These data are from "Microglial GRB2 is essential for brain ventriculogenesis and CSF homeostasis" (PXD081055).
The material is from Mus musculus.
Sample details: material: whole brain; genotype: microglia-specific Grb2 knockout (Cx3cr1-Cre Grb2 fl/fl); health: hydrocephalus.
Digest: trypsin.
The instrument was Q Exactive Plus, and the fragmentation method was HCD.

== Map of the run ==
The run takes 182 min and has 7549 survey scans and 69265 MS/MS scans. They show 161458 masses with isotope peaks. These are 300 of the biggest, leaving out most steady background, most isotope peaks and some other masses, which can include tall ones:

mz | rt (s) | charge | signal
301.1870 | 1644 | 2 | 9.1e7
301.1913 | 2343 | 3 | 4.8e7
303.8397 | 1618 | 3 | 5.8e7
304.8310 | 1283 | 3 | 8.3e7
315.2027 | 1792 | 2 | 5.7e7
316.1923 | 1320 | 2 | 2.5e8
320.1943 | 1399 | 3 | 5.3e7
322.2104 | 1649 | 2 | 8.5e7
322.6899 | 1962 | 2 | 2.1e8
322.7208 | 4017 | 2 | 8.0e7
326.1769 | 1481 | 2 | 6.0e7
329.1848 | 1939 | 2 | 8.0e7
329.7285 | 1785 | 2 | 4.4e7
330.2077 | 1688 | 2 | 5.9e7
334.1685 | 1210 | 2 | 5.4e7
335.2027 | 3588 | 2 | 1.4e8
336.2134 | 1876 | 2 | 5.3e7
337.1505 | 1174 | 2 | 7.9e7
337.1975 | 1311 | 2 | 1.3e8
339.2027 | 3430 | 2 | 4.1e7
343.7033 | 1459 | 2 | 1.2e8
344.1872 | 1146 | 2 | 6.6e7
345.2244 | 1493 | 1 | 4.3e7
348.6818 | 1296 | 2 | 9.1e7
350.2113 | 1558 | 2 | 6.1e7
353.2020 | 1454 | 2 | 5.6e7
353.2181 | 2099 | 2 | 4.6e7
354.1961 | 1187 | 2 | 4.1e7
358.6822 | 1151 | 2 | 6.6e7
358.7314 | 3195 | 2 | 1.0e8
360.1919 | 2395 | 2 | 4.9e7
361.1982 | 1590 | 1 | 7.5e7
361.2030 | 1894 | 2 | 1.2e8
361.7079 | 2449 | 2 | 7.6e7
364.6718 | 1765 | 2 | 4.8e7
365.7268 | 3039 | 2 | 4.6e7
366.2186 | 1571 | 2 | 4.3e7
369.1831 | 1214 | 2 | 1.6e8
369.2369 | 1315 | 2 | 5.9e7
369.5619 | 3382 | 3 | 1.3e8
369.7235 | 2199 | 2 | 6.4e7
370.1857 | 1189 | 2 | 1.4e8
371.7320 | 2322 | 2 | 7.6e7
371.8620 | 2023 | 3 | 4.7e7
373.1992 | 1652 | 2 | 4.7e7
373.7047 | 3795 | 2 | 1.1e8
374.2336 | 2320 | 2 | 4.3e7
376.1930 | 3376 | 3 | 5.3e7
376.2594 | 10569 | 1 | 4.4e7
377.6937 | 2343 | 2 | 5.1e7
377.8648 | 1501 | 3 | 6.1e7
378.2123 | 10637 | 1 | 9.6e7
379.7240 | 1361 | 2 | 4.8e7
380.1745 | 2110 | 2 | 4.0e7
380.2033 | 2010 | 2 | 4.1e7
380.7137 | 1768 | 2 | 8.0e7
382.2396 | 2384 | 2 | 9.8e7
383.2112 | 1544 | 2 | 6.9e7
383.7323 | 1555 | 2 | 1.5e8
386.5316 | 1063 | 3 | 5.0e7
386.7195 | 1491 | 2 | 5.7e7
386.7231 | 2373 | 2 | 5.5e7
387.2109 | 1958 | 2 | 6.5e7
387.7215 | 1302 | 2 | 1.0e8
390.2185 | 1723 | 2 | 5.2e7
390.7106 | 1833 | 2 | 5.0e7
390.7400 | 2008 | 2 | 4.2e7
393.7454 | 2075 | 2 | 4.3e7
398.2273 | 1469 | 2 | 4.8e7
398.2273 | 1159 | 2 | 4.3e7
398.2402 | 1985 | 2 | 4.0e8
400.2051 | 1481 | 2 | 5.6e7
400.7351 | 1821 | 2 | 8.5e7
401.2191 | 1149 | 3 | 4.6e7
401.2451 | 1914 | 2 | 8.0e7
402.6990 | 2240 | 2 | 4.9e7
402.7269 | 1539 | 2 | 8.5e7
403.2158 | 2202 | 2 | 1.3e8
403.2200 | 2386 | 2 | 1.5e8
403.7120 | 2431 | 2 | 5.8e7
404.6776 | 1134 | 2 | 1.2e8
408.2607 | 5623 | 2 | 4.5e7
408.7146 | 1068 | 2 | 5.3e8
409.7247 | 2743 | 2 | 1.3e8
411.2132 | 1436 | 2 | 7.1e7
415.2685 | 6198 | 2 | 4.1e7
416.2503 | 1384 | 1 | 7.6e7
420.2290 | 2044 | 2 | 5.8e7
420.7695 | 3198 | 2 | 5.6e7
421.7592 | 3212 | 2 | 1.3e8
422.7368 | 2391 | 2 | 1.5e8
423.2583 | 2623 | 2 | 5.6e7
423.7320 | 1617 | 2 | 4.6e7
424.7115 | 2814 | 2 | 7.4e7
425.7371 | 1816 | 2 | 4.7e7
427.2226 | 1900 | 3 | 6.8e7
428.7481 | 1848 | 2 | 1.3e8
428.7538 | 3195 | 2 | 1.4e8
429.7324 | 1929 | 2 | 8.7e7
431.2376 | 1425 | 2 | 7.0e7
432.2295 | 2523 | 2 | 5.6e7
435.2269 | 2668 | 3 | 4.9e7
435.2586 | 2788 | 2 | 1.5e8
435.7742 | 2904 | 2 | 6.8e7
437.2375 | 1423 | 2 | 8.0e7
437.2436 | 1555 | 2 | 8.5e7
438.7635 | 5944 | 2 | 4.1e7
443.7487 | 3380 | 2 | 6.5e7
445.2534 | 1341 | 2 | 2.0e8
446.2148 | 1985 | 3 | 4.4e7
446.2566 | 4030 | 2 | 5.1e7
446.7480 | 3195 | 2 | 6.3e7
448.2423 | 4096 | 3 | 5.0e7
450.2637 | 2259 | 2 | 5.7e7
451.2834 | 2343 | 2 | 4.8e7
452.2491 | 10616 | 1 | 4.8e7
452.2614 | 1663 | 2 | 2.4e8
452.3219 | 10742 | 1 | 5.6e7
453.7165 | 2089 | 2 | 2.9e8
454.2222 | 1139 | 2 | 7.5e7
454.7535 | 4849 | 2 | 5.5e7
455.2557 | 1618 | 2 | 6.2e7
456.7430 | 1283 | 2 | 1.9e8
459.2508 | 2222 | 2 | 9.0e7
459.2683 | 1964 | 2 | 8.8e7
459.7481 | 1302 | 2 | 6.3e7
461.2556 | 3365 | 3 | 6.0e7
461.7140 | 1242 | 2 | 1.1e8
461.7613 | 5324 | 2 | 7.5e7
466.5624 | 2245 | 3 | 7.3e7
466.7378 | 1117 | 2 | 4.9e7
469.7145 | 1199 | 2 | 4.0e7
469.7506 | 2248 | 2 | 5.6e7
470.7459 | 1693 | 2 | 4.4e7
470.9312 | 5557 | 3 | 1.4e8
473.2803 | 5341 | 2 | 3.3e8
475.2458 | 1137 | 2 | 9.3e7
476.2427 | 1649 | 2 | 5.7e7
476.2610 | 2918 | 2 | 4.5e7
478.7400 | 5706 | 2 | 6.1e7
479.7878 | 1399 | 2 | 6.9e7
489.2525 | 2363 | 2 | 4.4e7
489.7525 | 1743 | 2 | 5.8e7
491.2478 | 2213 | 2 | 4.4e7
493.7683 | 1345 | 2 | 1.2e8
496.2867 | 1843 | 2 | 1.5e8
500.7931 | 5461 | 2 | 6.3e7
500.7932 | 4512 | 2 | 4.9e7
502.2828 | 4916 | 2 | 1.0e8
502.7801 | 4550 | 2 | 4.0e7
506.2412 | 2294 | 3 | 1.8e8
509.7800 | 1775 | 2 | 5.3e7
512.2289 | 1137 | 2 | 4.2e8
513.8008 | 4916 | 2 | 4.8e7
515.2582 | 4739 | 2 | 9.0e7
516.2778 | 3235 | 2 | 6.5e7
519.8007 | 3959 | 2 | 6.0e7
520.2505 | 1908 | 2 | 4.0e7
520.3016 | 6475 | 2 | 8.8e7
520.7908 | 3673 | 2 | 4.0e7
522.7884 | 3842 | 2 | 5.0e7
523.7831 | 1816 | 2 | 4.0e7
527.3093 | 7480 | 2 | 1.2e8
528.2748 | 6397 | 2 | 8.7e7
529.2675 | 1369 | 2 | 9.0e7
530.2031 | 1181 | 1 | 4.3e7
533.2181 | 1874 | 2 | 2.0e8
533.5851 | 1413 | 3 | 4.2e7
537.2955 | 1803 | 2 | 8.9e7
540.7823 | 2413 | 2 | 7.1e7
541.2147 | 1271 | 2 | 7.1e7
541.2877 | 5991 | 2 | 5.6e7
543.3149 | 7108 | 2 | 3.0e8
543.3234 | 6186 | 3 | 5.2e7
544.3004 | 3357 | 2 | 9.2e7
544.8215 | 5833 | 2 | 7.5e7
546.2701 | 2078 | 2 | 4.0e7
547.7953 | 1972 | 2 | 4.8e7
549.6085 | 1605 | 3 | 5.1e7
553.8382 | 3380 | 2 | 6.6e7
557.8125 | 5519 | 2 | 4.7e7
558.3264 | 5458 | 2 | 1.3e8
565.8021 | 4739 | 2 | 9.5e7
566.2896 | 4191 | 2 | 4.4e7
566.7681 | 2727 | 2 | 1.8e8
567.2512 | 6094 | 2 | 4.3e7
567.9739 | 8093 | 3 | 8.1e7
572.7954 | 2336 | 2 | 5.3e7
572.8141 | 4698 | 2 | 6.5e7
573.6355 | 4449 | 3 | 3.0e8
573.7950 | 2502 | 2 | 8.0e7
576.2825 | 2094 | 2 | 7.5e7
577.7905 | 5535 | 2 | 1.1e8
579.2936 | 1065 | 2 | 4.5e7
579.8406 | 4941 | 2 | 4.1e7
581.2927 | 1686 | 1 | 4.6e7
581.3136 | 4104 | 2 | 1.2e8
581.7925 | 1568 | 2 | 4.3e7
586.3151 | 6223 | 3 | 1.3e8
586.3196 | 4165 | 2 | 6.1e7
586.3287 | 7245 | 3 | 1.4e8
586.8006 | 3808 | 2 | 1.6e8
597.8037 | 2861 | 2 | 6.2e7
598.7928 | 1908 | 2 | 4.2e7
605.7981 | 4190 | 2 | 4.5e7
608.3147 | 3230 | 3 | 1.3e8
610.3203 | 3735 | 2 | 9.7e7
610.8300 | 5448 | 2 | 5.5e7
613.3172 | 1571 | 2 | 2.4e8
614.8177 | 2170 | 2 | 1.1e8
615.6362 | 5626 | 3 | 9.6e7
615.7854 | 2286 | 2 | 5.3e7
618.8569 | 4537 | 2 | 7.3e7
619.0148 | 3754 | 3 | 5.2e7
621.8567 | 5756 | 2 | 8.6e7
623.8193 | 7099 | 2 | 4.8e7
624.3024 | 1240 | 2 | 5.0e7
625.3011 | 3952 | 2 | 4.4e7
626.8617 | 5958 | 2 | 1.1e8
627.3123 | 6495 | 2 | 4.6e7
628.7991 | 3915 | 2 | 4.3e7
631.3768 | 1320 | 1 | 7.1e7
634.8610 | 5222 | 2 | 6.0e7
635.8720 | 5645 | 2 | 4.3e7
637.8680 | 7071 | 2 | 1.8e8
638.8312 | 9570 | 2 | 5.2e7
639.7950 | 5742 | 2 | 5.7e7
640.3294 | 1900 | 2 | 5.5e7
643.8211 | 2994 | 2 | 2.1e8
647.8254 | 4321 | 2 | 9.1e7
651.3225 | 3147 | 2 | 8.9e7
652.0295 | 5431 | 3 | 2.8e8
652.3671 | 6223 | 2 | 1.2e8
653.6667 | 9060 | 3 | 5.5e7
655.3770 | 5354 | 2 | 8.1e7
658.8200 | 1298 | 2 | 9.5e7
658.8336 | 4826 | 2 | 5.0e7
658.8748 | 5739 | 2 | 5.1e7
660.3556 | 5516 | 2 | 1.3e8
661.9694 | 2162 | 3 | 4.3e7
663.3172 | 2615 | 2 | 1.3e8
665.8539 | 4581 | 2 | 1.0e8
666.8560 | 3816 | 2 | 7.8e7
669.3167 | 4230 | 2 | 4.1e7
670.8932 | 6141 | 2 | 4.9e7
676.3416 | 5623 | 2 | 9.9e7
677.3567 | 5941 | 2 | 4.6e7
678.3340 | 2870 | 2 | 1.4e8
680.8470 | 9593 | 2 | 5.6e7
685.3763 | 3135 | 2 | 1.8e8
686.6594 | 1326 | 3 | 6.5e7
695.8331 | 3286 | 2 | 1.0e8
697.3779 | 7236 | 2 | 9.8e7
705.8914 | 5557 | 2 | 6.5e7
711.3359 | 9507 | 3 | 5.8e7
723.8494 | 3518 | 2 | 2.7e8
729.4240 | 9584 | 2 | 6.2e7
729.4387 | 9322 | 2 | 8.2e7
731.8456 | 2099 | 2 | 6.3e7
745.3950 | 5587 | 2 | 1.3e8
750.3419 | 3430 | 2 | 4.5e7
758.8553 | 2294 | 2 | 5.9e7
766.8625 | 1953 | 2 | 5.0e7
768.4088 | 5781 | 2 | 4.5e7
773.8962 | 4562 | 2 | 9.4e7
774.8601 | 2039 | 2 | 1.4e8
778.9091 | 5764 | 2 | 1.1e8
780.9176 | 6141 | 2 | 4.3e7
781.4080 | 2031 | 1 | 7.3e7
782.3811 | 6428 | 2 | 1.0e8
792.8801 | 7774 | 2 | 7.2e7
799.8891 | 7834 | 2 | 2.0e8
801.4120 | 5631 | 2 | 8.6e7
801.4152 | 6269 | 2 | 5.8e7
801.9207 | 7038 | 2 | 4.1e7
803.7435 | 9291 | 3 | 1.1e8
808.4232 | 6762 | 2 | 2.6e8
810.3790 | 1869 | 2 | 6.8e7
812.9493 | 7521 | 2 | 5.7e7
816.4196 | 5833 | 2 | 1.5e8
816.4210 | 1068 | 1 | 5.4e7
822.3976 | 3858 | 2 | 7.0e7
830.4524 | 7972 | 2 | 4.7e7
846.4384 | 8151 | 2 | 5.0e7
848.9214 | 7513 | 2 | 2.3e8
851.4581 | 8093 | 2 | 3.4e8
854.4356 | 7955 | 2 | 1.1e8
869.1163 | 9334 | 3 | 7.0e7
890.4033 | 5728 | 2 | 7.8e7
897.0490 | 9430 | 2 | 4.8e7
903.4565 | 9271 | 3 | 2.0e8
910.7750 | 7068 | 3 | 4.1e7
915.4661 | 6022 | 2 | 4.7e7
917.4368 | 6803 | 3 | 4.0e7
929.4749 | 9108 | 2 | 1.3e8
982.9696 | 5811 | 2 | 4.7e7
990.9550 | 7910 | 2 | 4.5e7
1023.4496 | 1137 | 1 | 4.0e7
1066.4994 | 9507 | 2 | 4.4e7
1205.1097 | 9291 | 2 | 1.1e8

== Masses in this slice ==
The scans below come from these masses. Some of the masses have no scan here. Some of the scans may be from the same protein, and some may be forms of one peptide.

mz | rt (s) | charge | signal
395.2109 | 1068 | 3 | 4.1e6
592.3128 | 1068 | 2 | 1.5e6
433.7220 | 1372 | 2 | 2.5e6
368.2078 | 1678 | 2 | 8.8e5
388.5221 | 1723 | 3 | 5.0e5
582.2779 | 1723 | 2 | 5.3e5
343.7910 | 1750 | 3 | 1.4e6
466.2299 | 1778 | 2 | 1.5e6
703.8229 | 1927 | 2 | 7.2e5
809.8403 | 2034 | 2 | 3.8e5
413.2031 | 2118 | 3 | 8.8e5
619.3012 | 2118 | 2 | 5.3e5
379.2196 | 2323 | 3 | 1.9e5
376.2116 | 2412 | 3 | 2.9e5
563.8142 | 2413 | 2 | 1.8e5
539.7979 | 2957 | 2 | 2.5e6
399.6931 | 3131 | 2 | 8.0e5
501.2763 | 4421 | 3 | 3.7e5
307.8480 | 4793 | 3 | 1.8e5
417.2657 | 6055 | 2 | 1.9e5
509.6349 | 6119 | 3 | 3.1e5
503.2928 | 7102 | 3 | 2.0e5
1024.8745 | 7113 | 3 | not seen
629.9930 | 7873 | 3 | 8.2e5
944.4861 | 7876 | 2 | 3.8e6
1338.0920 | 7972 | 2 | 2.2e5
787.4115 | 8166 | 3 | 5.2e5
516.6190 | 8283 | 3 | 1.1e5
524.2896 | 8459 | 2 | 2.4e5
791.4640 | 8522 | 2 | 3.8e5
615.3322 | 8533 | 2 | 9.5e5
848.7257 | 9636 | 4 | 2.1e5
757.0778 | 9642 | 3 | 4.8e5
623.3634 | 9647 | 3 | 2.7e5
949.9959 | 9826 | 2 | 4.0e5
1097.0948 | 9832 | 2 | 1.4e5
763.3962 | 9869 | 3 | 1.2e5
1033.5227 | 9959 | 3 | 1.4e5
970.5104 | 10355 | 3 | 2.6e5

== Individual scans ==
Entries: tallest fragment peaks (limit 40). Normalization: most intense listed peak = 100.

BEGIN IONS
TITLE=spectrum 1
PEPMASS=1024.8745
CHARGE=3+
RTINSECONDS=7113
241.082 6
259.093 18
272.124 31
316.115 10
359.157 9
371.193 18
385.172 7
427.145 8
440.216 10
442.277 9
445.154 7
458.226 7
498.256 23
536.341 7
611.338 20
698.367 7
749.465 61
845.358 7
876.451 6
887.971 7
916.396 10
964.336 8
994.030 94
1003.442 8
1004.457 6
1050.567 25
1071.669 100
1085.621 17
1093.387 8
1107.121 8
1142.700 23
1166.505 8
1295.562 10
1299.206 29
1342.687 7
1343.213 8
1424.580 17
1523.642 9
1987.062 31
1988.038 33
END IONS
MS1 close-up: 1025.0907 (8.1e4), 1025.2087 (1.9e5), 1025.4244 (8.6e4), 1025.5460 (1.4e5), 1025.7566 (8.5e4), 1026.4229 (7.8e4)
Labelled peaks: internal EE-18 at 241.082 | internal EE at 259.093 | b3-18 at 272.124 | b4-18 at 371.193 | internal PSAE at 385.172 | y4 at 442.277 | b5-18 at 458.226 | internal PSAEL at 498.256 | y10^2+ at 536.341 | internal PSAELL at 611.338 | y7 at 749.465 | y17^2+ at 887.971 | y19^2+ at 994.030 | y20^2+ at 1050.567 | y10 at 1071.669 | y21^2+ at 1107.121 | y11 at 1142.700 | y25^2+ at 1299.206 | y26^2+ at 1342.687 | y19 at 1987.062
Suggested sequence: TTSVSPSAELLPDSTSEEVAPPKPPLPGIR (90%)
From: CRK SH3-binding GNRP (Rapgef1, Q3UHC1)

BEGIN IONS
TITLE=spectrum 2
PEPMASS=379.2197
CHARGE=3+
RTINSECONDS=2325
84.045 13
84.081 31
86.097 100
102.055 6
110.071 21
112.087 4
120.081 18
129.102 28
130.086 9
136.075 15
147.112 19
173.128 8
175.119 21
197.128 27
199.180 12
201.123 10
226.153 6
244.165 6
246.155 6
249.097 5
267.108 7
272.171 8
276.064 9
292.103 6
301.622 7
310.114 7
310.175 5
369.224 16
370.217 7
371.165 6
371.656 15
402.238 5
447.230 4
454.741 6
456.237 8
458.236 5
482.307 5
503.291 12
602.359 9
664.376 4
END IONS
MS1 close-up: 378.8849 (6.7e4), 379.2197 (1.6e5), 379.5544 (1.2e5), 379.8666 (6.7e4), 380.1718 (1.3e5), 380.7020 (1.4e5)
Labelled peaks: K-17 immonium at 84.081 | L/I immonium at 86.097 | R-17 immonium at 112.087 | Y immonium at 136.075 | y1 at 175.119 | y2 at 272.171 | y5 at 664.376
Suggested sequence: GTTVLTYKPR (60%); or something else (40%)
From: Vacuolar protein sorting 13D (Vps13d, B1ART2), if the peptide is right

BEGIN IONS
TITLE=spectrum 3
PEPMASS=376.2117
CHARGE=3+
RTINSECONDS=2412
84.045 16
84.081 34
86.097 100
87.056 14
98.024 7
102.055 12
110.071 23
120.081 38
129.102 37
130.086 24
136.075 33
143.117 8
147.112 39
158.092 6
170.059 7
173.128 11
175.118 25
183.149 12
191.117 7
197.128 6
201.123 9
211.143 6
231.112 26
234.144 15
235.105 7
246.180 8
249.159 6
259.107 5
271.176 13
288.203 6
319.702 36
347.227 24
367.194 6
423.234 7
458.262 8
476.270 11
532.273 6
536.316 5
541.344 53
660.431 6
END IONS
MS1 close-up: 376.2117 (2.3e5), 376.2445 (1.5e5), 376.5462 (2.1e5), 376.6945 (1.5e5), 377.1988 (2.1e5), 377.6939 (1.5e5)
Labelled peaks: K-17 immonium at 84.081 | L/I immonium at 86.097 | a1 at 87.056 | H immonium at 110.071 | y1-18 at 129.102 | y1-17 at 130.086 | y1 at 147.112 | y2 at 246.180 | y3 at 347.227 | y6 at 660.431
Suggested sequence: NNTHLSITVK (90%)
From: Rap guanine nucleotide exchange factor 2 (Rapgef2, Q8CHG7)

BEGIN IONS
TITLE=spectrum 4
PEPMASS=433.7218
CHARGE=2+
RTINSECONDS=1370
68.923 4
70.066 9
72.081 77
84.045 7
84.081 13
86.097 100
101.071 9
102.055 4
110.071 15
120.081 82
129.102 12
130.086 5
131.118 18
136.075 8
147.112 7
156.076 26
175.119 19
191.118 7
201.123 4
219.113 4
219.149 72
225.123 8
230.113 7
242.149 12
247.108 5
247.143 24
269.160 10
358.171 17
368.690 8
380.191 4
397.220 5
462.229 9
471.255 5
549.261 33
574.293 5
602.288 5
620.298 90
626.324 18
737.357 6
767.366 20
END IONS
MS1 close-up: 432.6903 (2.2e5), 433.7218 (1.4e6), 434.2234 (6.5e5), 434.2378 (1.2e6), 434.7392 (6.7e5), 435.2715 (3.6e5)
Labelled peaks: V immonium at 72.081 | E-18 immonium at 84.045 | E immonium at 102.055 | F immonium at 120.081 | y1 at 175.119 | internal FA-28 at 191.118 | internal FA at 219.113 | a2 at 219.149 | b2 at 247.143 | y3-17 at 358.171 | y4 at 462.229 | y5 at 549.261 | y6-18 at 602.288 | y6 at 620.298 | y7 at 767.366
Suggested sequence: VFASSAER (99%)
From: Synaptosomal-associated protein 47 (Snap47, Q8R570)

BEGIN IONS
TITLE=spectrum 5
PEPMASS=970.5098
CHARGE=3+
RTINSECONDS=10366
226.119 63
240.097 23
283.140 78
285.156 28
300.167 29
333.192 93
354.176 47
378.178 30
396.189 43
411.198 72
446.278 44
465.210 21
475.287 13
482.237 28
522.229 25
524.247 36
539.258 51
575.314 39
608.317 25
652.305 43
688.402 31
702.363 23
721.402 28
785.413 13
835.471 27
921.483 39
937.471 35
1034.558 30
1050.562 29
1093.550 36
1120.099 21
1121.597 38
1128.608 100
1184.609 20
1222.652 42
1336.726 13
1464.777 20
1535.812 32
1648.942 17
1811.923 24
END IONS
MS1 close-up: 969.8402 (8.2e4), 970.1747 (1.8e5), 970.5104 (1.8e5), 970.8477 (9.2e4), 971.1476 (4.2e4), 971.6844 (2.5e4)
Labelled peaks: y7^2+ at 354.176 | y8-17^2+ at 396.189 | b16^2+ at 937.471 | y14 at 1535.812
Suggested sequence: GMGVFFC(+57.02)KVPIHWTNVVKTAEVSSSK selected as M+1 (45%); or something else (55%)
From: Vacuolar protein sorting 13D (Vps13d, B1ART2), if the peptide is right

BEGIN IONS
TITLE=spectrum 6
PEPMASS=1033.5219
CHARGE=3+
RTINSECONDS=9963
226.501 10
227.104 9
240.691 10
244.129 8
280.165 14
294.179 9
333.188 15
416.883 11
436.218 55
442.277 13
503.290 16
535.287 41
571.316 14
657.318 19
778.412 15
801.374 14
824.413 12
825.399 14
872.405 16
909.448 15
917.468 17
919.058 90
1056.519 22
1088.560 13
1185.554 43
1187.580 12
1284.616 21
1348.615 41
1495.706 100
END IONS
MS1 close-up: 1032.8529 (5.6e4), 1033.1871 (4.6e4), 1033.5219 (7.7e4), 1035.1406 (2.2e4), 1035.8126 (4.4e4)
Labelled peaks: y3 at 333.188 | y5 at 503.290 | y8 at 778.412 | y9 at 909.448 | b8 at 917.468 | y10 at 1056.519 | y11 at 1185.554 | y12 at 1284.616
Suggested sequence: FLPEGYPIPLDLEQQAVEFMSTSAVASR selected as M+3 (90%)
From: CRK SH3-binding GNRP (Rapgef1, Q3UHC1)

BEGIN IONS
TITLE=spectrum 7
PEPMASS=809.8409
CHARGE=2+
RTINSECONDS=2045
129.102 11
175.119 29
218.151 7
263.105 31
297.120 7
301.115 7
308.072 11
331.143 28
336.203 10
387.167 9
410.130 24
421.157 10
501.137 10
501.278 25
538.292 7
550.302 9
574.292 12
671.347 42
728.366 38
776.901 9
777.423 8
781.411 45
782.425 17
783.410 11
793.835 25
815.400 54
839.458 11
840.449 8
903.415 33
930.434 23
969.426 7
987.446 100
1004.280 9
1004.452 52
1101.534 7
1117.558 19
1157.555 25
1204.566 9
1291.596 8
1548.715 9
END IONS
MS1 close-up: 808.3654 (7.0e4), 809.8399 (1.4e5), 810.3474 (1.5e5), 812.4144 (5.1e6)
Labelled peaks: y1 at 175.119 | internal C(+57.02)GL at 331.143 | b5-18 at 501.137 | y6 at 574.292 | y7 at 671.347 | y8 at 728.366 | y9 at 815.400 | y10 at 930.434 | y11-18 at 969.426 | y11 at 987.446 | y13 at 1157.555
Suggested sequence: EGDC(+57.02)GLGDSGPPGTSGR (99%)
From: Carboxypeptidase D (Cpd, O89001)

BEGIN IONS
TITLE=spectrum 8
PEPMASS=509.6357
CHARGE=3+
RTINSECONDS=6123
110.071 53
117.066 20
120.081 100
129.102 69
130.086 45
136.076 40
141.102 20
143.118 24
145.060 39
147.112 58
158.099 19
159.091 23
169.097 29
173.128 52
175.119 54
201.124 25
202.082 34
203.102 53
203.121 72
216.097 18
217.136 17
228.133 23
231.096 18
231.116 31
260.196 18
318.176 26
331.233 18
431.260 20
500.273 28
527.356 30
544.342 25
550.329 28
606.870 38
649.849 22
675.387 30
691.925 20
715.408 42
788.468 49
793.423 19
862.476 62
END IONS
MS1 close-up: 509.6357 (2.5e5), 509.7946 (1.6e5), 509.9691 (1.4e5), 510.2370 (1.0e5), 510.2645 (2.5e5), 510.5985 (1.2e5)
Labelled peaks: a2 at 117.066 | y1-18 at 129.102 | y1-17 at 130.086 | b2 at 145.060 | y1 at 147.112 | b3 at 202.082 | internal GGL at 228.133 | y2 at 260.196 | y3 at 331.233 | y5 at 527.356 | y10^2+ at 550.329 | y11^2+ at 606.870 | y13^2+ at 691.925
Suggested sequence: SGGLLTSIRDPVALK (99%)
From: von Willebrand factor A domain-containing protein 5A (AW551984, Q8BGF0)

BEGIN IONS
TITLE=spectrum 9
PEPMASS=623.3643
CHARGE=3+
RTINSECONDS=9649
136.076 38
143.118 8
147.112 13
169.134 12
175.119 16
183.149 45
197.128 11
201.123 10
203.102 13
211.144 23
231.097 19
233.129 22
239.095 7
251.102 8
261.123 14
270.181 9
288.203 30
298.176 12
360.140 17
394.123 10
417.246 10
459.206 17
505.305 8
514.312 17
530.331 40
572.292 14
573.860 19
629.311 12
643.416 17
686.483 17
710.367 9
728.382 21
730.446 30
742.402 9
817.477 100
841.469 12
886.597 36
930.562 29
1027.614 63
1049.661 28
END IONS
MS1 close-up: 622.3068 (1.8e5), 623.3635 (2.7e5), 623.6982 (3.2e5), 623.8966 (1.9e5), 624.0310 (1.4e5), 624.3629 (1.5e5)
Labelled peaks: y1 at 175.119 | internal LP-28 at 183.149 | internal LS at 201.123 | a2 at 203.102 | internal LP at 211.144 | b2 at 231.097 | internal LVG at 270.181 | y2 at 288.203 | internal PLS at 298.176 | b3 at 360.140 | y3 at 417.246 | b4 at 459.206 | y9-18^2+ at 505.305 | y9^2+ at 514.312 | y4 at 530.331 | b5 at 572.292 | y5 at 643.416 | b7-18 at 710.367 | b7 at 728.382 | y6 at 730.446 | y7 at 817.477 | b8 at 841.469 | y8 at 930.562 | y9 at 1027.614
Suggested sequence: TEEVLVGLPLSSIIEIR (99%)
From: Synaptosomal-associated protein 47 (Snap47, Q8R570)

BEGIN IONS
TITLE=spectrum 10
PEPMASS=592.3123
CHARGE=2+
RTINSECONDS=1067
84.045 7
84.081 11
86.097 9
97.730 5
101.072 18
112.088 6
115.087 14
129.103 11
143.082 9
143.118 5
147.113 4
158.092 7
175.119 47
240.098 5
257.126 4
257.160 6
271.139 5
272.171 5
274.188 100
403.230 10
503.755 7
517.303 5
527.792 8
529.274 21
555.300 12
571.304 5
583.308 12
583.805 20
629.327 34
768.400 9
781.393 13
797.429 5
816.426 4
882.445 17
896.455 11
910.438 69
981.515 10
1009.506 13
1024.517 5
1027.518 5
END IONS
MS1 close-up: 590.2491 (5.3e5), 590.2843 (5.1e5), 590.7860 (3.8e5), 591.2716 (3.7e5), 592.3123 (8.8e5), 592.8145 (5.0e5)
Labelled peaks: E-18 immonium at 84.045 | Q immonium at 101.072 | R-17 immonium at 112.088 | a2 at 115.087 | b2 at 143.082 | y1-17 at 158.092 | y1 at 175.119 | internal QQ at 257.126 | y2-17 at 257.160 | b3 at 271.139 | y2 at 274.188 | y3 at 403.230 | b5 at 555.300 | p-18^2+ at 583.308 | p-17^2+ at 583.805 | y5 at 629.327 | y6-17 at 768.400 | b7 at 781.393 | a8 at 882.445 | y7-17 at 896.455 | b8 at 910.438 | a9 at 981.515 | b9 at 1009.506 | y8-17 at 1024.517
Suggested sequence: AAQQRPEEVR (99%)
From: Dipeptidyl peptidase 3 (Dpp3, Q99KK7)

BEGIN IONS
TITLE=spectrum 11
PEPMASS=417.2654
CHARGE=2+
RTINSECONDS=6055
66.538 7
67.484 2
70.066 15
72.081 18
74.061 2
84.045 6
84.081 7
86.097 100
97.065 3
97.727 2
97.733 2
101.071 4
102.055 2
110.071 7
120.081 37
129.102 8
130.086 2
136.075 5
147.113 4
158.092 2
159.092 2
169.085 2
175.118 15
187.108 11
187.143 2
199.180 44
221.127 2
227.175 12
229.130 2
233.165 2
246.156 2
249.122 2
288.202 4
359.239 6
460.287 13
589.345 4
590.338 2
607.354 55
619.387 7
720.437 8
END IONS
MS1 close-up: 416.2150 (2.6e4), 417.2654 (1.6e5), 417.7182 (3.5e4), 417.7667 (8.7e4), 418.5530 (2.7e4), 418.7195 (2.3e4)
Labelled peaks: T immonium at 74.061 | L/I immonium at 86.097 | F immonium at 120.081 | y1-17 at 158.092 | y1 at 175.118 | a2 at 199.180 | internal FT-28 at 221.127 | b2 at 227.175 | y2-17 at 229.130 | y2 at 246.156 | internal FT at 249.122 | y3 at 359.239 | y4 at 460.287 | y5-18 at 589.345 | y5 at 607.354 | y6 at 720.437
Suggested sequence: LLFTLAR (99%)
From: WW domain-containing oxidoreductase (Wwox, Q91WL8)

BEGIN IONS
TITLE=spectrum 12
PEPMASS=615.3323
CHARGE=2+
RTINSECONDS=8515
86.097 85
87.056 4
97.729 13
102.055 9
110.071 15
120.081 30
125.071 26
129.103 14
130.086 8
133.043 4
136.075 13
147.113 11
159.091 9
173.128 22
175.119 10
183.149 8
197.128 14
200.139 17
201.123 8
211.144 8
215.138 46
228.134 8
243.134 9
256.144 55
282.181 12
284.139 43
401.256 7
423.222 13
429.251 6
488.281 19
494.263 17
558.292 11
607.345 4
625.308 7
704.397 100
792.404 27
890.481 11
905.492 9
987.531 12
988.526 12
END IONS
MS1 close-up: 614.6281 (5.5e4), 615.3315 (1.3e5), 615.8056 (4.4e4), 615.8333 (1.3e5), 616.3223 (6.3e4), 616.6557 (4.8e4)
Labelled peaks: L/I immonium at 86.097 | a1 at 102.055 | F immonium at 120.081 | y1-18 at 129.103 | y1-17 at 130.086 | y1 at 147.113 | W immonium at 159.091 | internal LP-28 at 183.149 | internal LP at 211.144 | a2 at 215.138 | b2 at 243.134 | internal PW-28 at 256.144 | internal PLA at 282.181 | internal PW at 284.139 | y3 at 423.222 | internal PLAF at 429.251 | y4 at 494.263 | internal PLAFE at 558.292 | y5 at 607.345 | y6 at 704.397 | y7 at 890.481 | y8 at 987.531 | y8 isotope at 988.526
Suggested sequence: ELPWPLAFEK (99%)
From: Dipeptidyl peptidase 3 (Dpp3, Q99KK7)

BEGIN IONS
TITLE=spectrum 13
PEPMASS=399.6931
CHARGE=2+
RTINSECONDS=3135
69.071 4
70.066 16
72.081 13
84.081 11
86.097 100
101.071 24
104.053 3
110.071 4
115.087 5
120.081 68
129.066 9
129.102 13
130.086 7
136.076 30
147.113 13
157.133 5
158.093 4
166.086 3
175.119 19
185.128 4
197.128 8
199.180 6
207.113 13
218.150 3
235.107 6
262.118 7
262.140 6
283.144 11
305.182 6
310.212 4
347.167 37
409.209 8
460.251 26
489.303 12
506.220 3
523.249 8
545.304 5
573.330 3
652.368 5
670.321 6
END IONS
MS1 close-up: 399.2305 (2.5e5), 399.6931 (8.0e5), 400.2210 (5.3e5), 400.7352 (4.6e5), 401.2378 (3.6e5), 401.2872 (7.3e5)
Labelled peaks: K-17 immonium at 84.081 | a2 at 101.071 | F immonium at 120.081 | b2 at 129.066 | y1-18 at 129.102 | y1-17 at 130.086 | y1 at 147.113 | y2 at 262.140 | y3 at 409.209 | y4-17 at 506.220 | y4 at 523.249 | y5 at 670.321
Suggested sequence: GAFNFDK (99%)
From: Dipeptidyl peptidase 3 (Dpp3, Q99KK7)

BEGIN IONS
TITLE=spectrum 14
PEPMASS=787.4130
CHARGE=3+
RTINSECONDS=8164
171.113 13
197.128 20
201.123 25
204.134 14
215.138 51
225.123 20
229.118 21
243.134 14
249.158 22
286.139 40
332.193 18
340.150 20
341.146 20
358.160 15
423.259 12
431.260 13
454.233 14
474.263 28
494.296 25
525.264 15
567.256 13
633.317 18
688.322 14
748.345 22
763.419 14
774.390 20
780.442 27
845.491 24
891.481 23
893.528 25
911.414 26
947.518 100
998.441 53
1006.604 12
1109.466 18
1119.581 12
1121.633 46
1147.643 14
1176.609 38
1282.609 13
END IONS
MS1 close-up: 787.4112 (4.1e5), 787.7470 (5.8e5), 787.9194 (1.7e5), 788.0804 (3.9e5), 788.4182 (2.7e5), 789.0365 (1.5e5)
Labelled peaks: y2 at 204.134 | a2 at 249.158 | y3 at 332.193 | y4 at 431.260 | y6 at 633.317 | y7 at 748.345 | b7 at 780.442 | b8 at 893.528 | y8 at 911.414 | y9 at 998.441 | b9 at 1006.604 | y10-17 at 1109.466 | b10 at 1121.633
Suggested sequence: IYPHGLVLLDLQSYDSDVQGK (99%)
From: Spermine synthase (Sms, P97355)

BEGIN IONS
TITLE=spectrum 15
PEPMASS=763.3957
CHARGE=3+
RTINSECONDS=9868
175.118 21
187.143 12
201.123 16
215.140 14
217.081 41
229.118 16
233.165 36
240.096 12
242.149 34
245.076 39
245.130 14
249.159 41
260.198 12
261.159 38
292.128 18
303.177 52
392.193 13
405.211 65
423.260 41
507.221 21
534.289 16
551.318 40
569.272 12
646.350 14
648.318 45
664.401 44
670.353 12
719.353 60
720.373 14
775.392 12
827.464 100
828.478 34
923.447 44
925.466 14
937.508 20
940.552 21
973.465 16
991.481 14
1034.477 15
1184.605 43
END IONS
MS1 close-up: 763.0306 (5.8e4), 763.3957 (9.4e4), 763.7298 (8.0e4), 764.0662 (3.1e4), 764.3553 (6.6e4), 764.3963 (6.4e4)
Labelled peaks: internal ID-28 at 201.123 | internal ES at 217.081 | internal ID at 229.118 | internal LQ at 242.149 | internal DE at 245.076 | a2 at 249.159 | y2 at 260.198 | internal QY at 292.128 | b3 at 405.211 | y3 at 423.260 | y4-17 at 534.289 | y4 at 551.318 | b5 at 646.350 | y5 at 664.401 | b6 at 775.392 | y6 at 827.464 | y7 at 940.552 | b8-18 at 973.465 | b8 at 991.481 | y9 at 1184.605
Suggested sequence: YLQQLESEIDELYIQYIK (99%)
From: Atlastin-1 (Atl1, Q8BH66)

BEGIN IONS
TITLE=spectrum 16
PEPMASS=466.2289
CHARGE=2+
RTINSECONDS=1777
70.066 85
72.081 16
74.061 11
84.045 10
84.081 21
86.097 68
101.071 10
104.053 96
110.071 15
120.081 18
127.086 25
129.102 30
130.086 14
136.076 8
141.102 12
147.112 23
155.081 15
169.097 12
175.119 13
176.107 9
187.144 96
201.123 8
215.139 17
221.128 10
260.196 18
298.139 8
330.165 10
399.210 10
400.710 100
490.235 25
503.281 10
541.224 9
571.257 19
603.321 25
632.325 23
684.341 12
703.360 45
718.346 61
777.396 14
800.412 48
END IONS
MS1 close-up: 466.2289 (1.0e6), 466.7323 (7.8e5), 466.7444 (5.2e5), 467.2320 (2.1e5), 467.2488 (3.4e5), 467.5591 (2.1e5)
Labelled peaks: P immonium at 70.066 | E-18 immonium at 84.045 | K-17 immonium at 84.081 | L/I immonium at 86.097 | M immonium at 104.053 | y1-18 at 129.102 | y1-17 at 130.086 | internal PA-28 at 141.102 | y1 at 147.112 | internal PA at 169.097 | y2 at 260.196 | internal PAE at 298.139 | y7^2+ at 400.710 | y4 at 503.281 | internal PAEEN at 541.224 | y5 at 632.325 | y6 at 703.360 | y7 at 800.412
Suggested sequence: MPAEENLK (90%)
From: Synaptosomal-associated protein 47 (Snap47, Q8R570)

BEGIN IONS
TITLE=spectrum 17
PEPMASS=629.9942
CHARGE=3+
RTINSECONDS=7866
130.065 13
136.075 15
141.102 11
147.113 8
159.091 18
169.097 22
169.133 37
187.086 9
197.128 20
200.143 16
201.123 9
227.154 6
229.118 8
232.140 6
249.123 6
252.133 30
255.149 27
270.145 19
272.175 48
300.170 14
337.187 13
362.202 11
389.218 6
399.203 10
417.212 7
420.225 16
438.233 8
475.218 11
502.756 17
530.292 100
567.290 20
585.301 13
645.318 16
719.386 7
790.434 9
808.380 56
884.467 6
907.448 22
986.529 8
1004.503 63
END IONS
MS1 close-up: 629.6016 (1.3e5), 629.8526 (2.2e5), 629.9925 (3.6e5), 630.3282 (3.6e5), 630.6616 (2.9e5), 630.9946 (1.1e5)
Labelled peaks: Y immonium at 136.075 | internal PA-28 at 141.102 | y1 at 147.113 | W immonium at 159.091 | internal PA at 169.097 | internal PV-28 at 169.133 | internal PV at 197.128 | y2-17 at 201.123 | internal TF at 249.123 | internal PAT-18 at 252.133 | internal PAT at 270.145 | a2 at 272.175 | b2 at 300.170 | internal PAPA at 337.187 | y4 at 362.202 | internal PATF at 417.212 | internal PAPAT at 438.233 | internal PVYD at 475.218 | y10^2+ at 502.756 | y6 at 530.292 | internal PAPATF at 585.301 | y7 at 645.318 | b7-18 at 719.386 | y8 at 808.380 | b8 at 884.467 | y9 at 907.448 | y10 at 1004.503
Suggested sequence: WLPAPATFPVYDPASGAK (90%)
From: Succinate-semialdehyde dehydrogenase, mitochondrial (Aldh5a1, Q8BWF0)

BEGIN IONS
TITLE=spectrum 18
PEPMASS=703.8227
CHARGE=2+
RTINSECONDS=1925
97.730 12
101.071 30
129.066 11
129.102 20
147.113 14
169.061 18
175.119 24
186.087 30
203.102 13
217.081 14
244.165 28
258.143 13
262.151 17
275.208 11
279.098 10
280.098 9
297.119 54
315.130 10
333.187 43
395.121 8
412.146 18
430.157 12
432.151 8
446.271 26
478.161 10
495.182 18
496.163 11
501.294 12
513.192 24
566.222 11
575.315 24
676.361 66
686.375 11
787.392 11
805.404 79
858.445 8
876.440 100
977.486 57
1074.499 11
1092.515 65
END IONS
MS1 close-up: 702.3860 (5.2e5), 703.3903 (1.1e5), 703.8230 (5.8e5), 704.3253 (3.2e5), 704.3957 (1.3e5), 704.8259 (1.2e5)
Labelled peaks: Q immonium at 101.071 | b2-18 at 169.061 | y1 at 175.119 | internal GQ at 186.087 | internal DT at 217.081 | y2 at 262.151 | b3-18 at 297.119 | b3 at 315.130 | y3 at 333.187 | b4-18 at 412.146 | b4 at 430.157 | y4 at 446.271 | b5-18 at 513.192 | y5 at 575.315 | y6 at 676.361 | y7-18 at 787.392 | y7 at 805.404 | y8 at 876.440 | y9 at 977.486 | y10-18 at 1074.499 | y10 at 1092.515
Suggested sequence: EGQDTAETEIASR (99%)
From: MKIAA0044 protein (Ppp2r5c, Q6ZQK4)

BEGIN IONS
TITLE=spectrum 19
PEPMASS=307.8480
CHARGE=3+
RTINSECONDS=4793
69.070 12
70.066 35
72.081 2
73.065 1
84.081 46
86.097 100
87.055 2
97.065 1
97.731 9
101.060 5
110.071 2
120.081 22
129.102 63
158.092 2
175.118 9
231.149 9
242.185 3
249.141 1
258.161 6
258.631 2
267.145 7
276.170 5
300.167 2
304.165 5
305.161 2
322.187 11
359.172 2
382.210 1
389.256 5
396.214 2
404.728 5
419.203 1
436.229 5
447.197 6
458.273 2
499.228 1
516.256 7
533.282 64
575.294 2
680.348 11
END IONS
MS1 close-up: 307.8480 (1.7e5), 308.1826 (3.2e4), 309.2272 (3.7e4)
Labelled peaks: P immonium at 70.066 | K-17 immonium at 84.081 | L/I immonium at 86.097 | N immonium at 87.055 | F immonium at 120.081 | y1-17 at 158.092 | y1 at 175.118 | b2 at 242.185 | y4-17^2+ at 258.631 | y4^2+ at 267.145 | internal KF at 276.170 | y2-17 at 305.161 | y2 at 322.187 | internal FPN at 359.172 | b3 at 389.256 | y6-17^2+ at 396.214 | y6^2+ at 404.728 | y3-17 at 419.203 | y3 at 436.229 | y4-17 at 516.256 | y4 at 533.282 | y5 at 680.348
Suggested sequence: IKFPNFR (99%)
From: MICOS complex subunit MIC13 (Micos13, Q8R404)

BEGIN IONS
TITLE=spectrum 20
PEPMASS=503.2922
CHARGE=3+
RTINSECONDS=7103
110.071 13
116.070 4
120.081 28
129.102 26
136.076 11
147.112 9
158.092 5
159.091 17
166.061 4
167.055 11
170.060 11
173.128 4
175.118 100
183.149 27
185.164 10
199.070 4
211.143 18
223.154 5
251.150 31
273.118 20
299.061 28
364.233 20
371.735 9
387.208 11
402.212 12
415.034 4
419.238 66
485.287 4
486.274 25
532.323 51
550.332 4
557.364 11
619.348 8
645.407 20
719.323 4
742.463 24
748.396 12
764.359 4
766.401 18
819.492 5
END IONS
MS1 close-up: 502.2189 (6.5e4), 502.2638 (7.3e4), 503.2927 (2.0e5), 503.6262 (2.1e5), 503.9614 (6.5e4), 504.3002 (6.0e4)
Labelled peaks: H immonium at 110.071 | F immonium at 120.081 | y1-17 at 158.092 | y1 at 175.118 | internal PI-28 at 183.149 | internal PI at 211.143 | a2 at 223.154 | b2 at 251.150 | b3 at 364.233 | y6^2+ at 371.735 | y3-17 at 402.212 | y3 at 419.238 | y4 at 532.323 | b5 at 550.332 | b6-18 at 619.348 | y5 at 645.407 | y6 at 742.463 | b7-18 at 748.396 | b7 at 766.401
Suggested sequence: IHISVSEPIIPFR (99%)
From: Elongation factor-like GTPase 1 (Efl1, Q8C0D5)

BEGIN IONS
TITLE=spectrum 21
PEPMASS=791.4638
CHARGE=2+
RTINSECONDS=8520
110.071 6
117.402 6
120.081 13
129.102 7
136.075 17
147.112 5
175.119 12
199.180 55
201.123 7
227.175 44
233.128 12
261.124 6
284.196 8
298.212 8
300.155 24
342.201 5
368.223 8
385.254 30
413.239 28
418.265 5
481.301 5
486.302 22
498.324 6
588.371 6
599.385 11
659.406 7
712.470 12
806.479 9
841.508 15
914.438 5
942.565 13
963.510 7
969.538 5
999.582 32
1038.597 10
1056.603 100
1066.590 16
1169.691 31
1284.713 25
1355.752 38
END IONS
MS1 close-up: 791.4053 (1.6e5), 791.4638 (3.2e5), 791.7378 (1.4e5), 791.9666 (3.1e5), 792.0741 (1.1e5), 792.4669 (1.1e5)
Labelled peaks: y1 at 175.119 | a2 at 199.180 | b2 at 227.175 | b3 at 298.212 | internal LAD at 300.155 | y3 at 385.254 | b4 at 413.239 | y4 at 486.302 | y5 at 599.385 | y6 at 712.470 | y7 at 841.508 | y8 at 942.565 | y9 at 999.582 | y10-18 at 1038.597 | y10 at 1056.603 | y11 at 1169.691 | y12 at 1284.713 | y13 at 1355.752
Suggested sequence: LLADLGGTELLTPLR (99%)
From: von Willebrand factor A domain-containing protein 5A (AW551984, Q8BGF0)
Probably mixed in: IGIVGGC(+57.02)QEYTGAPYFAGISALK, 3+, precursor 791.40. Ions: y1 at 147.112 | b3 at 284.196 | y4 at 418.265 | y6 at 588.371 | y7 at 659.406 | y8 at 806.479 | b9 at 914.438 | y9 at 969.538 | y10 at 1066.590

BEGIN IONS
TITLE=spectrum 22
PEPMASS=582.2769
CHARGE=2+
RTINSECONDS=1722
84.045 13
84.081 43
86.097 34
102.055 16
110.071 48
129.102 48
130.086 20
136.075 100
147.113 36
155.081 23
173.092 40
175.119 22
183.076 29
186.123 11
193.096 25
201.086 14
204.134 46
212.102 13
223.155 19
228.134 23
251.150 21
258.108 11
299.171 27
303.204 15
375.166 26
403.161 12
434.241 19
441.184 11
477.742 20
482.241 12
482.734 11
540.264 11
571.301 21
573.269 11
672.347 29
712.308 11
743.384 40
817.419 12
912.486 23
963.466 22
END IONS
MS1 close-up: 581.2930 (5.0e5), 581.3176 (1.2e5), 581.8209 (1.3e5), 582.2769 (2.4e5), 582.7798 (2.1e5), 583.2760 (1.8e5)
Labelled peaks: E-18 immonium at 84.045 | K-17 immonium at 84.081 | a1 at 102.055 | H immonium at 110.071 | y1-18 at 129.102 | y1-17 at 130.086 | Y immonium at 136.075 | y1 at 147.113 | a2 at 173.092 | b2-18 at 183.076 | y2-18 at 186.123 | b2 at 201.086 | y2 at 204.134 | b3 at 258.108 | y3 at 303.204 | b4-18 at 403.161 | y4 at 434.241 | y9^2+ at 482.241 | y5 at 571.301 | p-18^2+ at 573.269 | y6 at 672.347 | b7-18 at 712.308 | y7 at 743.384 | y9 at 963.466
Suggested sequence: EAGYATHMVGK (99%)
From: Arylsulfatase B (Arsb, P50429)

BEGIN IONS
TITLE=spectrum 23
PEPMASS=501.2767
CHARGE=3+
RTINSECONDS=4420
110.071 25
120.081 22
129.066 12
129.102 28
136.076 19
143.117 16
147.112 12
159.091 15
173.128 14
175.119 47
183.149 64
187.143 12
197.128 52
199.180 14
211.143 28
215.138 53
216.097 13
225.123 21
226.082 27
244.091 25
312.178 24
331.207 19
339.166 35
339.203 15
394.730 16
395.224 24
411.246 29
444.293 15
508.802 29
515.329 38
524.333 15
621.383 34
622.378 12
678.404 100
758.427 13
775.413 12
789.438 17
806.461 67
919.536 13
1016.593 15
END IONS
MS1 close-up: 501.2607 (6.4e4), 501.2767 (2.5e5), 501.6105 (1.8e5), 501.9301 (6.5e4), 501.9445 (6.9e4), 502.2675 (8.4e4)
Labelled peaks: H immonium at 110.071 | y1 at 175.119 | internal PI-28 at 183.149 | internal PI at 211.143 | a2 at 215.138 | internal NE-28 at 216.097 | b2-18 at 225.123 | internal NE-18 at 226.082 | internal NE at 244.091 | y2 at 312.178 | b3-18 at 339.166 | internal PIQ at 339.203 | y7-17^2+ at 395.224 | y3 at 411.246 | y9^2+ at 508.802 | y4 at 524.333 | y5 at 621.383 | y6 at 678.404 | y7-17 at 789.438 | y7 at 806.461 | y8 at 919.536 | y9 at 1016.593
Suggested sequence: ELNEPIQGPLVHR (99%)
From: von Willebrand factor A domain-containing protein 5A (AW551984, Q8BGF0)

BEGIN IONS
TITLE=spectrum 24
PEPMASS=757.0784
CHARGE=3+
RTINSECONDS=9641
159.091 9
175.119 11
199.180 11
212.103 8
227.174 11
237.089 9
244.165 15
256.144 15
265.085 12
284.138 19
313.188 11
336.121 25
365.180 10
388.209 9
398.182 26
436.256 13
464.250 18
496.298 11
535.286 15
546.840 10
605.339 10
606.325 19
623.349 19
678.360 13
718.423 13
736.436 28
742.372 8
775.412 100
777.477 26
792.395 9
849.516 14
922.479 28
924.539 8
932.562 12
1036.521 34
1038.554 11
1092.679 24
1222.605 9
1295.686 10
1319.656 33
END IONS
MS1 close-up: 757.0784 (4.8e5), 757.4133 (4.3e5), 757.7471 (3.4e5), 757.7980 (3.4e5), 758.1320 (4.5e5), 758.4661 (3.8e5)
Labelled peaks: W immonium at 159.091 | y1 at 175.119 | internal II-28 at 199.180 | internal II at 227.174 | internal PW-28 at 256.144 | internal PW at 284.138 | b4-17 at 365.180 | y7^2+ at 388.209 | internal PWN at 398.182 | b5-17 at 464.250 | b6-17 at 535.286 | b7-18 at 605.339 | b7-17 at 606.325 | b7 at 623.349 | y6 at 678.360 | b8-18 at 718.423 | b8 at 736.436 | y7 at 775.412 | b9 at 849.516 | y8 at 922.479 | b10-18 at 932.562 | y9 at 1036.521 | y10 at 1222.605 | y11 at 1319.656
Suggested sequence: QPVGVAAIITPWNFPSAMITR (99%)
From: Succinate-semialdehyde dehydrogenase, mitochondrial (Aldh5a1, Q8BWF0)

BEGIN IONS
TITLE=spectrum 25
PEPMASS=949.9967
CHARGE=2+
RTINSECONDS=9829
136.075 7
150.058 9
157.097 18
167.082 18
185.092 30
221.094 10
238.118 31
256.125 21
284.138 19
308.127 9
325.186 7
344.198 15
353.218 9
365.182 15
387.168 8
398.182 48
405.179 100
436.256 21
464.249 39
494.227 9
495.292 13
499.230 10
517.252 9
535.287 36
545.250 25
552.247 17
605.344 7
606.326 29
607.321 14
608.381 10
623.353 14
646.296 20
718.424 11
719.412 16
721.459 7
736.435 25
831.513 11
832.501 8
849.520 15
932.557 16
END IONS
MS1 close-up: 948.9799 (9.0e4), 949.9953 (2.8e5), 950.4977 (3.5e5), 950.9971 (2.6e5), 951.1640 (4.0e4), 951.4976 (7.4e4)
Relative to scan 24, the neutral mass is about 370.23 Da lighter. Recurring here: that scan's b7, b8 and b9. Shifted by that mass: scan 24's y6 to 308.127 (y3 here), y7 to 405.179 (y4 here), y8 to 552.247 (y5 here).
Labelled peaks: y1 at 150.058 | internal VG at 157.097 | internal PS-18 at 167.082 | internal PS at 185.092 | y2 at 221.094 | internal PW at 284.138 | y3 at 308.127 | b3 at 325.186 | internal PVGV at 353.218 | b4-17 at 365.182 | y4-18 at 387.168 | internal PWN at 398.182 | y4 at 405.179 | b5-17 at 464.249 | internal PVGVAA at 495.292 | internal TPWN at 499.230 | b6-17 at 535.287 | internal PWNF at 545.250 | y5 at 552.247 | b7-18 at 605.344 | b7-17 at 606.326 | b7 at 623.353 | b8-18 at 718.424 | b8-17 at 719.412 | b8 at 736.435 | b9-18 at 831.513 | b9 at 849.520 | b10-18 at 932.557
Suggested sequence: QPVGVAAIITPWNFPSAM (99%)
From: Succinate-semialdehyde dehydrogenase, mitochondrial (Aldh5a1, Q8BWF0)

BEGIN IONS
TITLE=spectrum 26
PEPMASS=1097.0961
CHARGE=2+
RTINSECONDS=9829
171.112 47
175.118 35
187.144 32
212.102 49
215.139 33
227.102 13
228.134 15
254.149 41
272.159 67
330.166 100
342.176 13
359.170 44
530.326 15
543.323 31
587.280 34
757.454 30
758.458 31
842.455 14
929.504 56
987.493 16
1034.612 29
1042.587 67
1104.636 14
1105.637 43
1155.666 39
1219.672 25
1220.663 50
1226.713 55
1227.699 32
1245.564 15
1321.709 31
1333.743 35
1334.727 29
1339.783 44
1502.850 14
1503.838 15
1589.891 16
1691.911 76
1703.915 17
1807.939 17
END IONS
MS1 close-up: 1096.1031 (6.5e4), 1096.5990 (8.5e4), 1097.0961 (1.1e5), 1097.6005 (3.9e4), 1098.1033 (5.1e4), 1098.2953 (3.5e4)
Labelled peaks: y1 at 175.118 | b2 at 228.134 | internal LSA-18 at 254.149 | internal LSA at 272.159 | b3 at 342.176 | y5 at 543.323 | y9 at 929.504 | y10 at 1042.587 | y11 at 1155.666 | y12 at 1226.713 | y13 at 1339.783 | y14 at 1502.850 | y15 at 1589.891 | y16 at 1703.915 | b17 at 1807.939
Suggested sequence: LNNFNSYLAILSALDSAPIR selected as M+1 (99%)
From: CRK SH3-binding GNRP (Rapgef1, Q3UHC1)

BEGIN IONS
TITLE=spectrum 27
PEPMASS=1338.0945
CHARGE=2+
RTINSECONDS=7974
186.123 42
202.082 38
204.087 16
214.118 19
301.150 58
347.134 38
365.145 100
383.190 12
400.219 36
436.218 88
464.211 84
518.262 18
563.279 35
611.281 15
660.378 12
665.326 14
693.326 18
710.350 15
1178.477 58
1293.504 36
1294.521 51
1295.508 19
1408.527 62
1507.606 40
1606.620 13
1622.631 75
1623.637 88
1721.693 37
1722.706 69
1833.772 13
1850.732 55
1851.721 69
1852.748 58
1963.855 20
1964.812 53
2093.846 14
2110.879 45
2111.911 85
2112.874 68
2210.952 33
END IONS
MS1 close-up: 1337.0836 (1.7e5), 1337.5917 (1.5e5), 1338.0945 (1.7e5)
Labelled peaks: internal SNV at 301.150 | b3-18 at 347.134 | b3 at 365.145 | internal SNVV at 400.219 | a4 at 436.218 | b4 at 464.211 | b5 at 563.279 | b6-17 at 693.326 | b6 at 710.350 | y12 at 1295.508 | y15-18 at 1606.620 | y17 at 1852.748 | y19 at 2112.874
Suggested sequence: YSNVVFLEVDVDDCQDVAADCEVK (90%)
From: Thioredoxin (Txn, P10639)

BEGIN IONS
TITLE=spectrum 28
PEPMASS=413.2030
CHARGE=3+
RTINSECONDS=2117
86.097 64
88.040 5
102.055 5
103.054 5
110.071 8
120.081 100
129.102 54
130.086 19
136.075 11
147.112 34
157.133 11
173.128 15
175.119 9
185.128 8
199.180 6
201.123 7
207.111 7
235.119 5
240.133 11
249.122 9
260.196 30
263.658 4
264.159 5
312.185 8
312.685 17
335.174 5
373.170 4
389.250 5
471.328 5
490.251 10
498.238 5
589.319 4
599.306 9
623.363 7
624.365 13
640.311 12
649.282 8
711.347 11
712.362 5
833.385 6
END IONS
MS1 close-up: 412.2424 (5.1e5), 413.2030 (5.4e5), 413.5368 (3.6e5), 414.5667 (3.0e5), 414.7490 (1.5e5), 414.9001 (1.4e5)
Labelled peaks: L/I immonium at 86.097 | D immonium at 88.040 | E immonium at 102.055 | F immonium at 120.081 | y1-18 at 129.102 | y1-17 at 130.086 | y1 at 147.112 | a2 at 249.122 | y2 at 260.196 | internal KED at 373.170 | y4 at 490.251 | y5 at 589.319 | b5 at 649.282 | y7 at 833.385
Suggested sequence: FEKEDVDDIK (99%)
From: Synaptosomal-associated protein 47 (Snap47, Q8R570)

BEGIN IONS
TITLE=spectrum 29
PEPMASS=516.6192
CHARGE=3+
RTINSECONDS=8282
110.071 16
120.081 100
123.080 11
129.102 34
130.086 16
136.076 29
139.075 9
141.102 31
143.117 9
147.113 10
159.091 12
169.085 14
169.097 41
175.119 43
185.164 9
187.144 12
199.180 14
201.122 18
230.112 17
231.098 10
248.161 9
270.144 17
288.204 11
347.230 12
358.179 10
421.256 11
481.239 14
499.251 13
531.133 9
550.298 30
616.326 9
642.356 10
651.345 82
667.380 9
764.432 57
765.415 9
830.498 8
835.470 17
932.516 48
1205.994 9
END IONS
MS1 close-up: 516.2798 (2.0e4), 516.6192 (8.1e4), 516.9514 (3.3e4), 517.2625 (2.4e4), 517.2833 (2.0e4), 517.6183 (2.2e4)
Labelled peaks: F immonium at 120.081 | internal PA-28 at 141.102 | internal PA at 169.097 | y1 at 175.119 | internal SL at 201.122 | b2 at 230.112 | internal TE at 231.098 | y3 at 421.256 | b5-18 at 499.251 | y4 at 550.298 | b6 at 616.326 | y5 at 651.345 | y6 at 764.432 | y7 at 835.470 | y8 at 932.516
Suggested sequence: TQSSLVPALTEFVR (99%)
From: Protein CutA (Cuta, Q9CQ89)

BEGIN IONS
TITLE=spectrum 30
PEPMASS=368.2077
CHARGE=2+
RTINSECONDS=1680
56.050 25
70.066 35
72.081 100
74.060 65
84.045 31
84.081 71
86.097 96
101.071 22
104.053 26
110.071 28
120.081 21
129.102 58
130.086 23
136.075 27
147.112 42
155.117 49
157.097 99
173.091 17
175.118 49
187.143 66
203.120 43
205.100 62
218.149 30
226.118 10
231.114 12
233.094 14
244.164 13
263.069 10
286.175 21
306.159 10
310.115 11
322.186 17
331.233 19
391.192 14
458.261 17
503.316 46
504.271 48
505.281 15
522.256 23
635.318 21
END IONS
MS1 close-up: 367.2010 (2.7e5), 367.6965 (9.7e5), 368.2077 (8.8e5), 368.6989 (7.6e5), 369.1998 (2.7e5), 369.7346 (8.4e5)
Labelled peaks: a1 at 74.060 | K-17 immonium at 84.081 | L/I immonium at 86.097 | M immonium at 104.053 | y1-18 at 129.102 | y1-17 at 130.086 | y1 at 147.112 | a2 at 205.100 | y2 at 218.149 | b2 at 233.094 | internal TAL at 286.175 | y3 at 331.233 | y5 at 503.316
Suggested sequence: TMTALAK (98%)
From: cAMP-dependent protein kinase type I-beta regulatory subunit (Prkar1b, P12849)

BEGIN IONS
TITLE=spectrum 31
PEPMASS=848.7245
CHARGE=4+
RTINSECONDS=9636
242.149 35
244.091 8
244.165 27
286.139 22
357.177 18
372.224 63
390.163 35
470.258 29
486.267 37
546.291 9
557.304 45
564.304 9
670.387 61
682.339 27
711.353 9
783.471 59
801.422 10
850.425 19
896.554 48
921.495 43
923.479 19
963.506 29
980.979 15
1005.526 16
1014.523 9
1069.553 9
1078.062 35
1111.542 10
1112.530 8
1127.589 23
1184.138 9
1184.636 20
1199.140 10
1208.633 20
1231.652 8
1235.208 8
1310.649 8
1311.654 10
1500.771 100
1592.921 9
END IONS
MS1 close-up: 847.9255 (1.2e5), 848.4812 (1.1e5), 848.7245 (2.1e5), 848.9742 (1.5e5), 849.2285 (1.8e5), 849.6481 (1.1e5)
Labelled peaks: b2 at 242.149 | y3 at 372.224 | internal PSAIT at 470.258 | y4 at 486.267 | y5 at 557.304 | y6 at 670.387 | y7 at 783.471 | y8 at 896.554 | b9 at 923.479 | y15 at 1592.921
Suggested sequence: LQPPSGTELPAFNPIVHPSAITQVLLLANPQK selected as M+1 (70%); or LQPPSGTELPAFN(+0.98)PIVHPSAITQVLLLANPQK (15%); or something else (15%)
The 1 Da shift has two readings: isotope or deamidation.
From: ADP-ribosylation factor-binding protein GGA1 (Gga1, Q8R0H9)

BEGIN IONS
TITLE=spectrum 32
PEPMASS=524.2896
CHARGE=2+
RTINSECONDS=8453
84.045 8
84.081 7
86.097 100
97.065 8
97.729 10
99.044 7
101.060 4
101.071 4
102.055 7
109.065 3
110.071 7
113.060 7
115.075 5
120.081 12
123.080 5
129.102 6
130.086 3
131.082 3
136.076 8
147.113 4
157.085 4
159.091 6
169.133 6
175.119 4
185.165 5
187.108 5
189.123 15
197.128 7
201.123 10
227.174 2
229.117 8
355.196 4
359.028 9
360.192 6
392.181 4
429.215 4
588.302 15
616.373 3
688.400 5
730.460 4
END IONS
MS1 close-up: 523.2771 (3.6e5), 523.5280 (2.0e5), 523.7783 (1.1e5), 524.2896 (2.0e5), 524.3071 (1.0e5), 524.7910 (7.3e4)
Labelled peaks: L/I immonium at 86.097 | a2 at 131.082 | Y immonium at 136.076 | y2 at 189.123 | b4 at 355.196 | internal PVY at 360.192 | internal YLD at 392.181 | internal PVYLD at 588.302
Suggested sequence: ASPVYLDILG (60%); or something else (40%)
From: BDNF/NT-3 growth factors receptor (Ntrk2, P15209), if the peptide is right

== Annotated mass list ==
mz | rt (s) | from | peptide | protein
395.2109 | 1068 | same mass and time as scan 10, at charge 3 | AAQQRPEEVR | Dpp3
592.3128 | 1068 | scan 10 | AAQQRPEEVR | Dpp3
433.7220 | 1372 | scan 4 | VFASSAER | Snap47
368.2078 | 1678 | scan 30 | TMTALAK | Prkar1b
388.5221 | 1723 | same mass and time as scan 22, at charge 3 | EAGYATHMVGK | Arsb
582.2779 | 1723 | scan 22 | EAGYATHMVGK | Arsb
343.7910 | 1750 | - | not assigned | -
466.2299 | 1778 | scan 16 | MPAEENLK | Snap47
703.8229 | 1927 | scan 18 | EGQDTAETEIASR | Ppp2r5c
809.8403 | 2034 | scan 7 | EGDC(+57.02)GLGDSGPPGTSGR | Cpd
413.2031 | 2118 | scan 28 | FEKEDVDDIK | Snap47
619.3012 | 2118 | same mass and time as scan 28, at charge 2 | FEKEDVDDIK | Snap47
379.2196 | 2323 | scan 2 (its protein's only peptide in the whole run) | GTTVLTYKPR (uncertain) | Vps13d, if the peptide is right (rests on one peptide)
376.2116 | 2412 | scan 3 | NNTHLSITVK | Rapgef2
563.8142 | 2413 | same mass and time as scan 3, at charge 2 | NNTHLSITVK | Rapgef2
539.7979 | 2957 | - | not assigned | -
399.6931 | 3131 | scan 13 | GAFNFDK | Dpp3
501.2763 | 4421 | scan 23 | ELNEPIQGPLVHR | von Willebrand factor A domain-containing protein 5A (Q8BGF0)
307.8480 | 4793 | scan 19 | IKFPNFR | Micos13
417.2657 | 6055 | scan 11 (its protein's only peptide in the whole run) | LLFTLAR | Wwox (rests on one peptide)
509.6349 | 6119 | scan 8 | SGGLLTSIRDPVALK | von Willebrand factor A domain-containing protein 5A (Q8BGF0)
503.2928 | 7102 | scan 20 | IHISVSEPIIPFR | Efl1
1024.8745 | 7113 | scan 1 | TTSVSPSAELLPDSTSEEVAPPKPPLPGIR | Rapgef1
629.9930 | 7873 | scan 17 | WLPAPATFPVYDPASGAK | Aldh5a1
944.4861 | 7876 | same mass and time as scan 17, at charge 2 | WLPAPATFPVYDPASGAK | Aldh5a1
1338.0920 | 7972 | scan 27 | YSNVVFLEVDVDDCQDVAADCEVK | Txn
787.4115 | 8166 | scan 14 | IYPHGLVLLDLQSYDSDVQGK | Sms
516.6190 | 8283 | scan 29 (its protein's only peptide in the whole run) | TQSSLVPALTEFVR | Cuta (rests on one peptide)
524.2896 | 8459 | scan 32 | ASPVYLDILG (uncertain) | Ntrk2, if the peptide is right
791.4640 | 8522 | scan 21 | LLADLGGTELLTPLR | von Willebrand factor A domain-containing protein 5A (Q8BGF0)
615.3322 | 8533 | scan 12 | ELPWPLAFEK | Dpp3
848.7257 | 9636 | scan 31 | LQPPSGTELPAFNPIVHPSAITQVLLLANPQK selected as M+1 (uncertain) | Gga1
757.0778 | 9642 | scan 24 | QPVGVAAIITPWNFPSAMITR | Aldh5a1
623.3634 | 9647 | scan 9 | TEEVLVGLPLSSIIEIR | Snap47
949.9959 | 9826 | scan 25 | QPVGVAAIITPWNFPSAM | Aldh5a1
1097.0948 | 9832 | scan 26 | LNNFNSYLAILSALDSAPIR selected as M+1 | Rapgef1
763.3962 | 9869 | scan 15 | YLQQLESEIDELYIQYIK | Atl1
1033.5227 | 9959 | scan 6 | FLPEGYPIPLDLEQQAVEFMSTSAVASR selected as M+3 | Rapgef1
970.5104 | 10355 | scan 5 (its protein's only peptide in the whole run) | GMGVFFC(+57.02)KVPIHWTNVVKTAEVSSSK selected as M+1 (only a guess) | Vps13d, if the peptide is right (rests on one peptide)

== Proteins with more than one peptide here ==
- Scans 1, 6 and 26: 3 peptides of CRK SH3-binding GNRP (Rapgef1, Q3UHC1). These scans cover residues 72-99, 263-292 and 1070-1089 of its 1224 residues.
- Scans 4, 9, 16 and 28: 4 peptides of Synaptosomal-associated protein 47 (Snap47, Q8R570). These scans cover residues 41-57, 186-193, 249-258 and 314-321 of its 413 residues.
- Scans 8, 21 and 23: 3 peptides of von Willebrand factor A domain-containing protein 5A (AW551984, Q8BGF0). These scans cover residues 4-18, 360-374 and 594-606 of its 804 residues.
- Scans 10, 12 and 13: 3 peptides of Dipeptidyl peptidase 3 (Dpp3, Q99KK7). These scans cover residues 132-141, 356-365 and 467-473 of its 738 residues.
- Scans 17, 24 and 25: 3 peptides of Succinate-semialdehyde dehydrogenase, mitochondrial (Aldh5a1, Q8BWF0). These scans cover residues 57-74 and 181-201 of its 523 residues.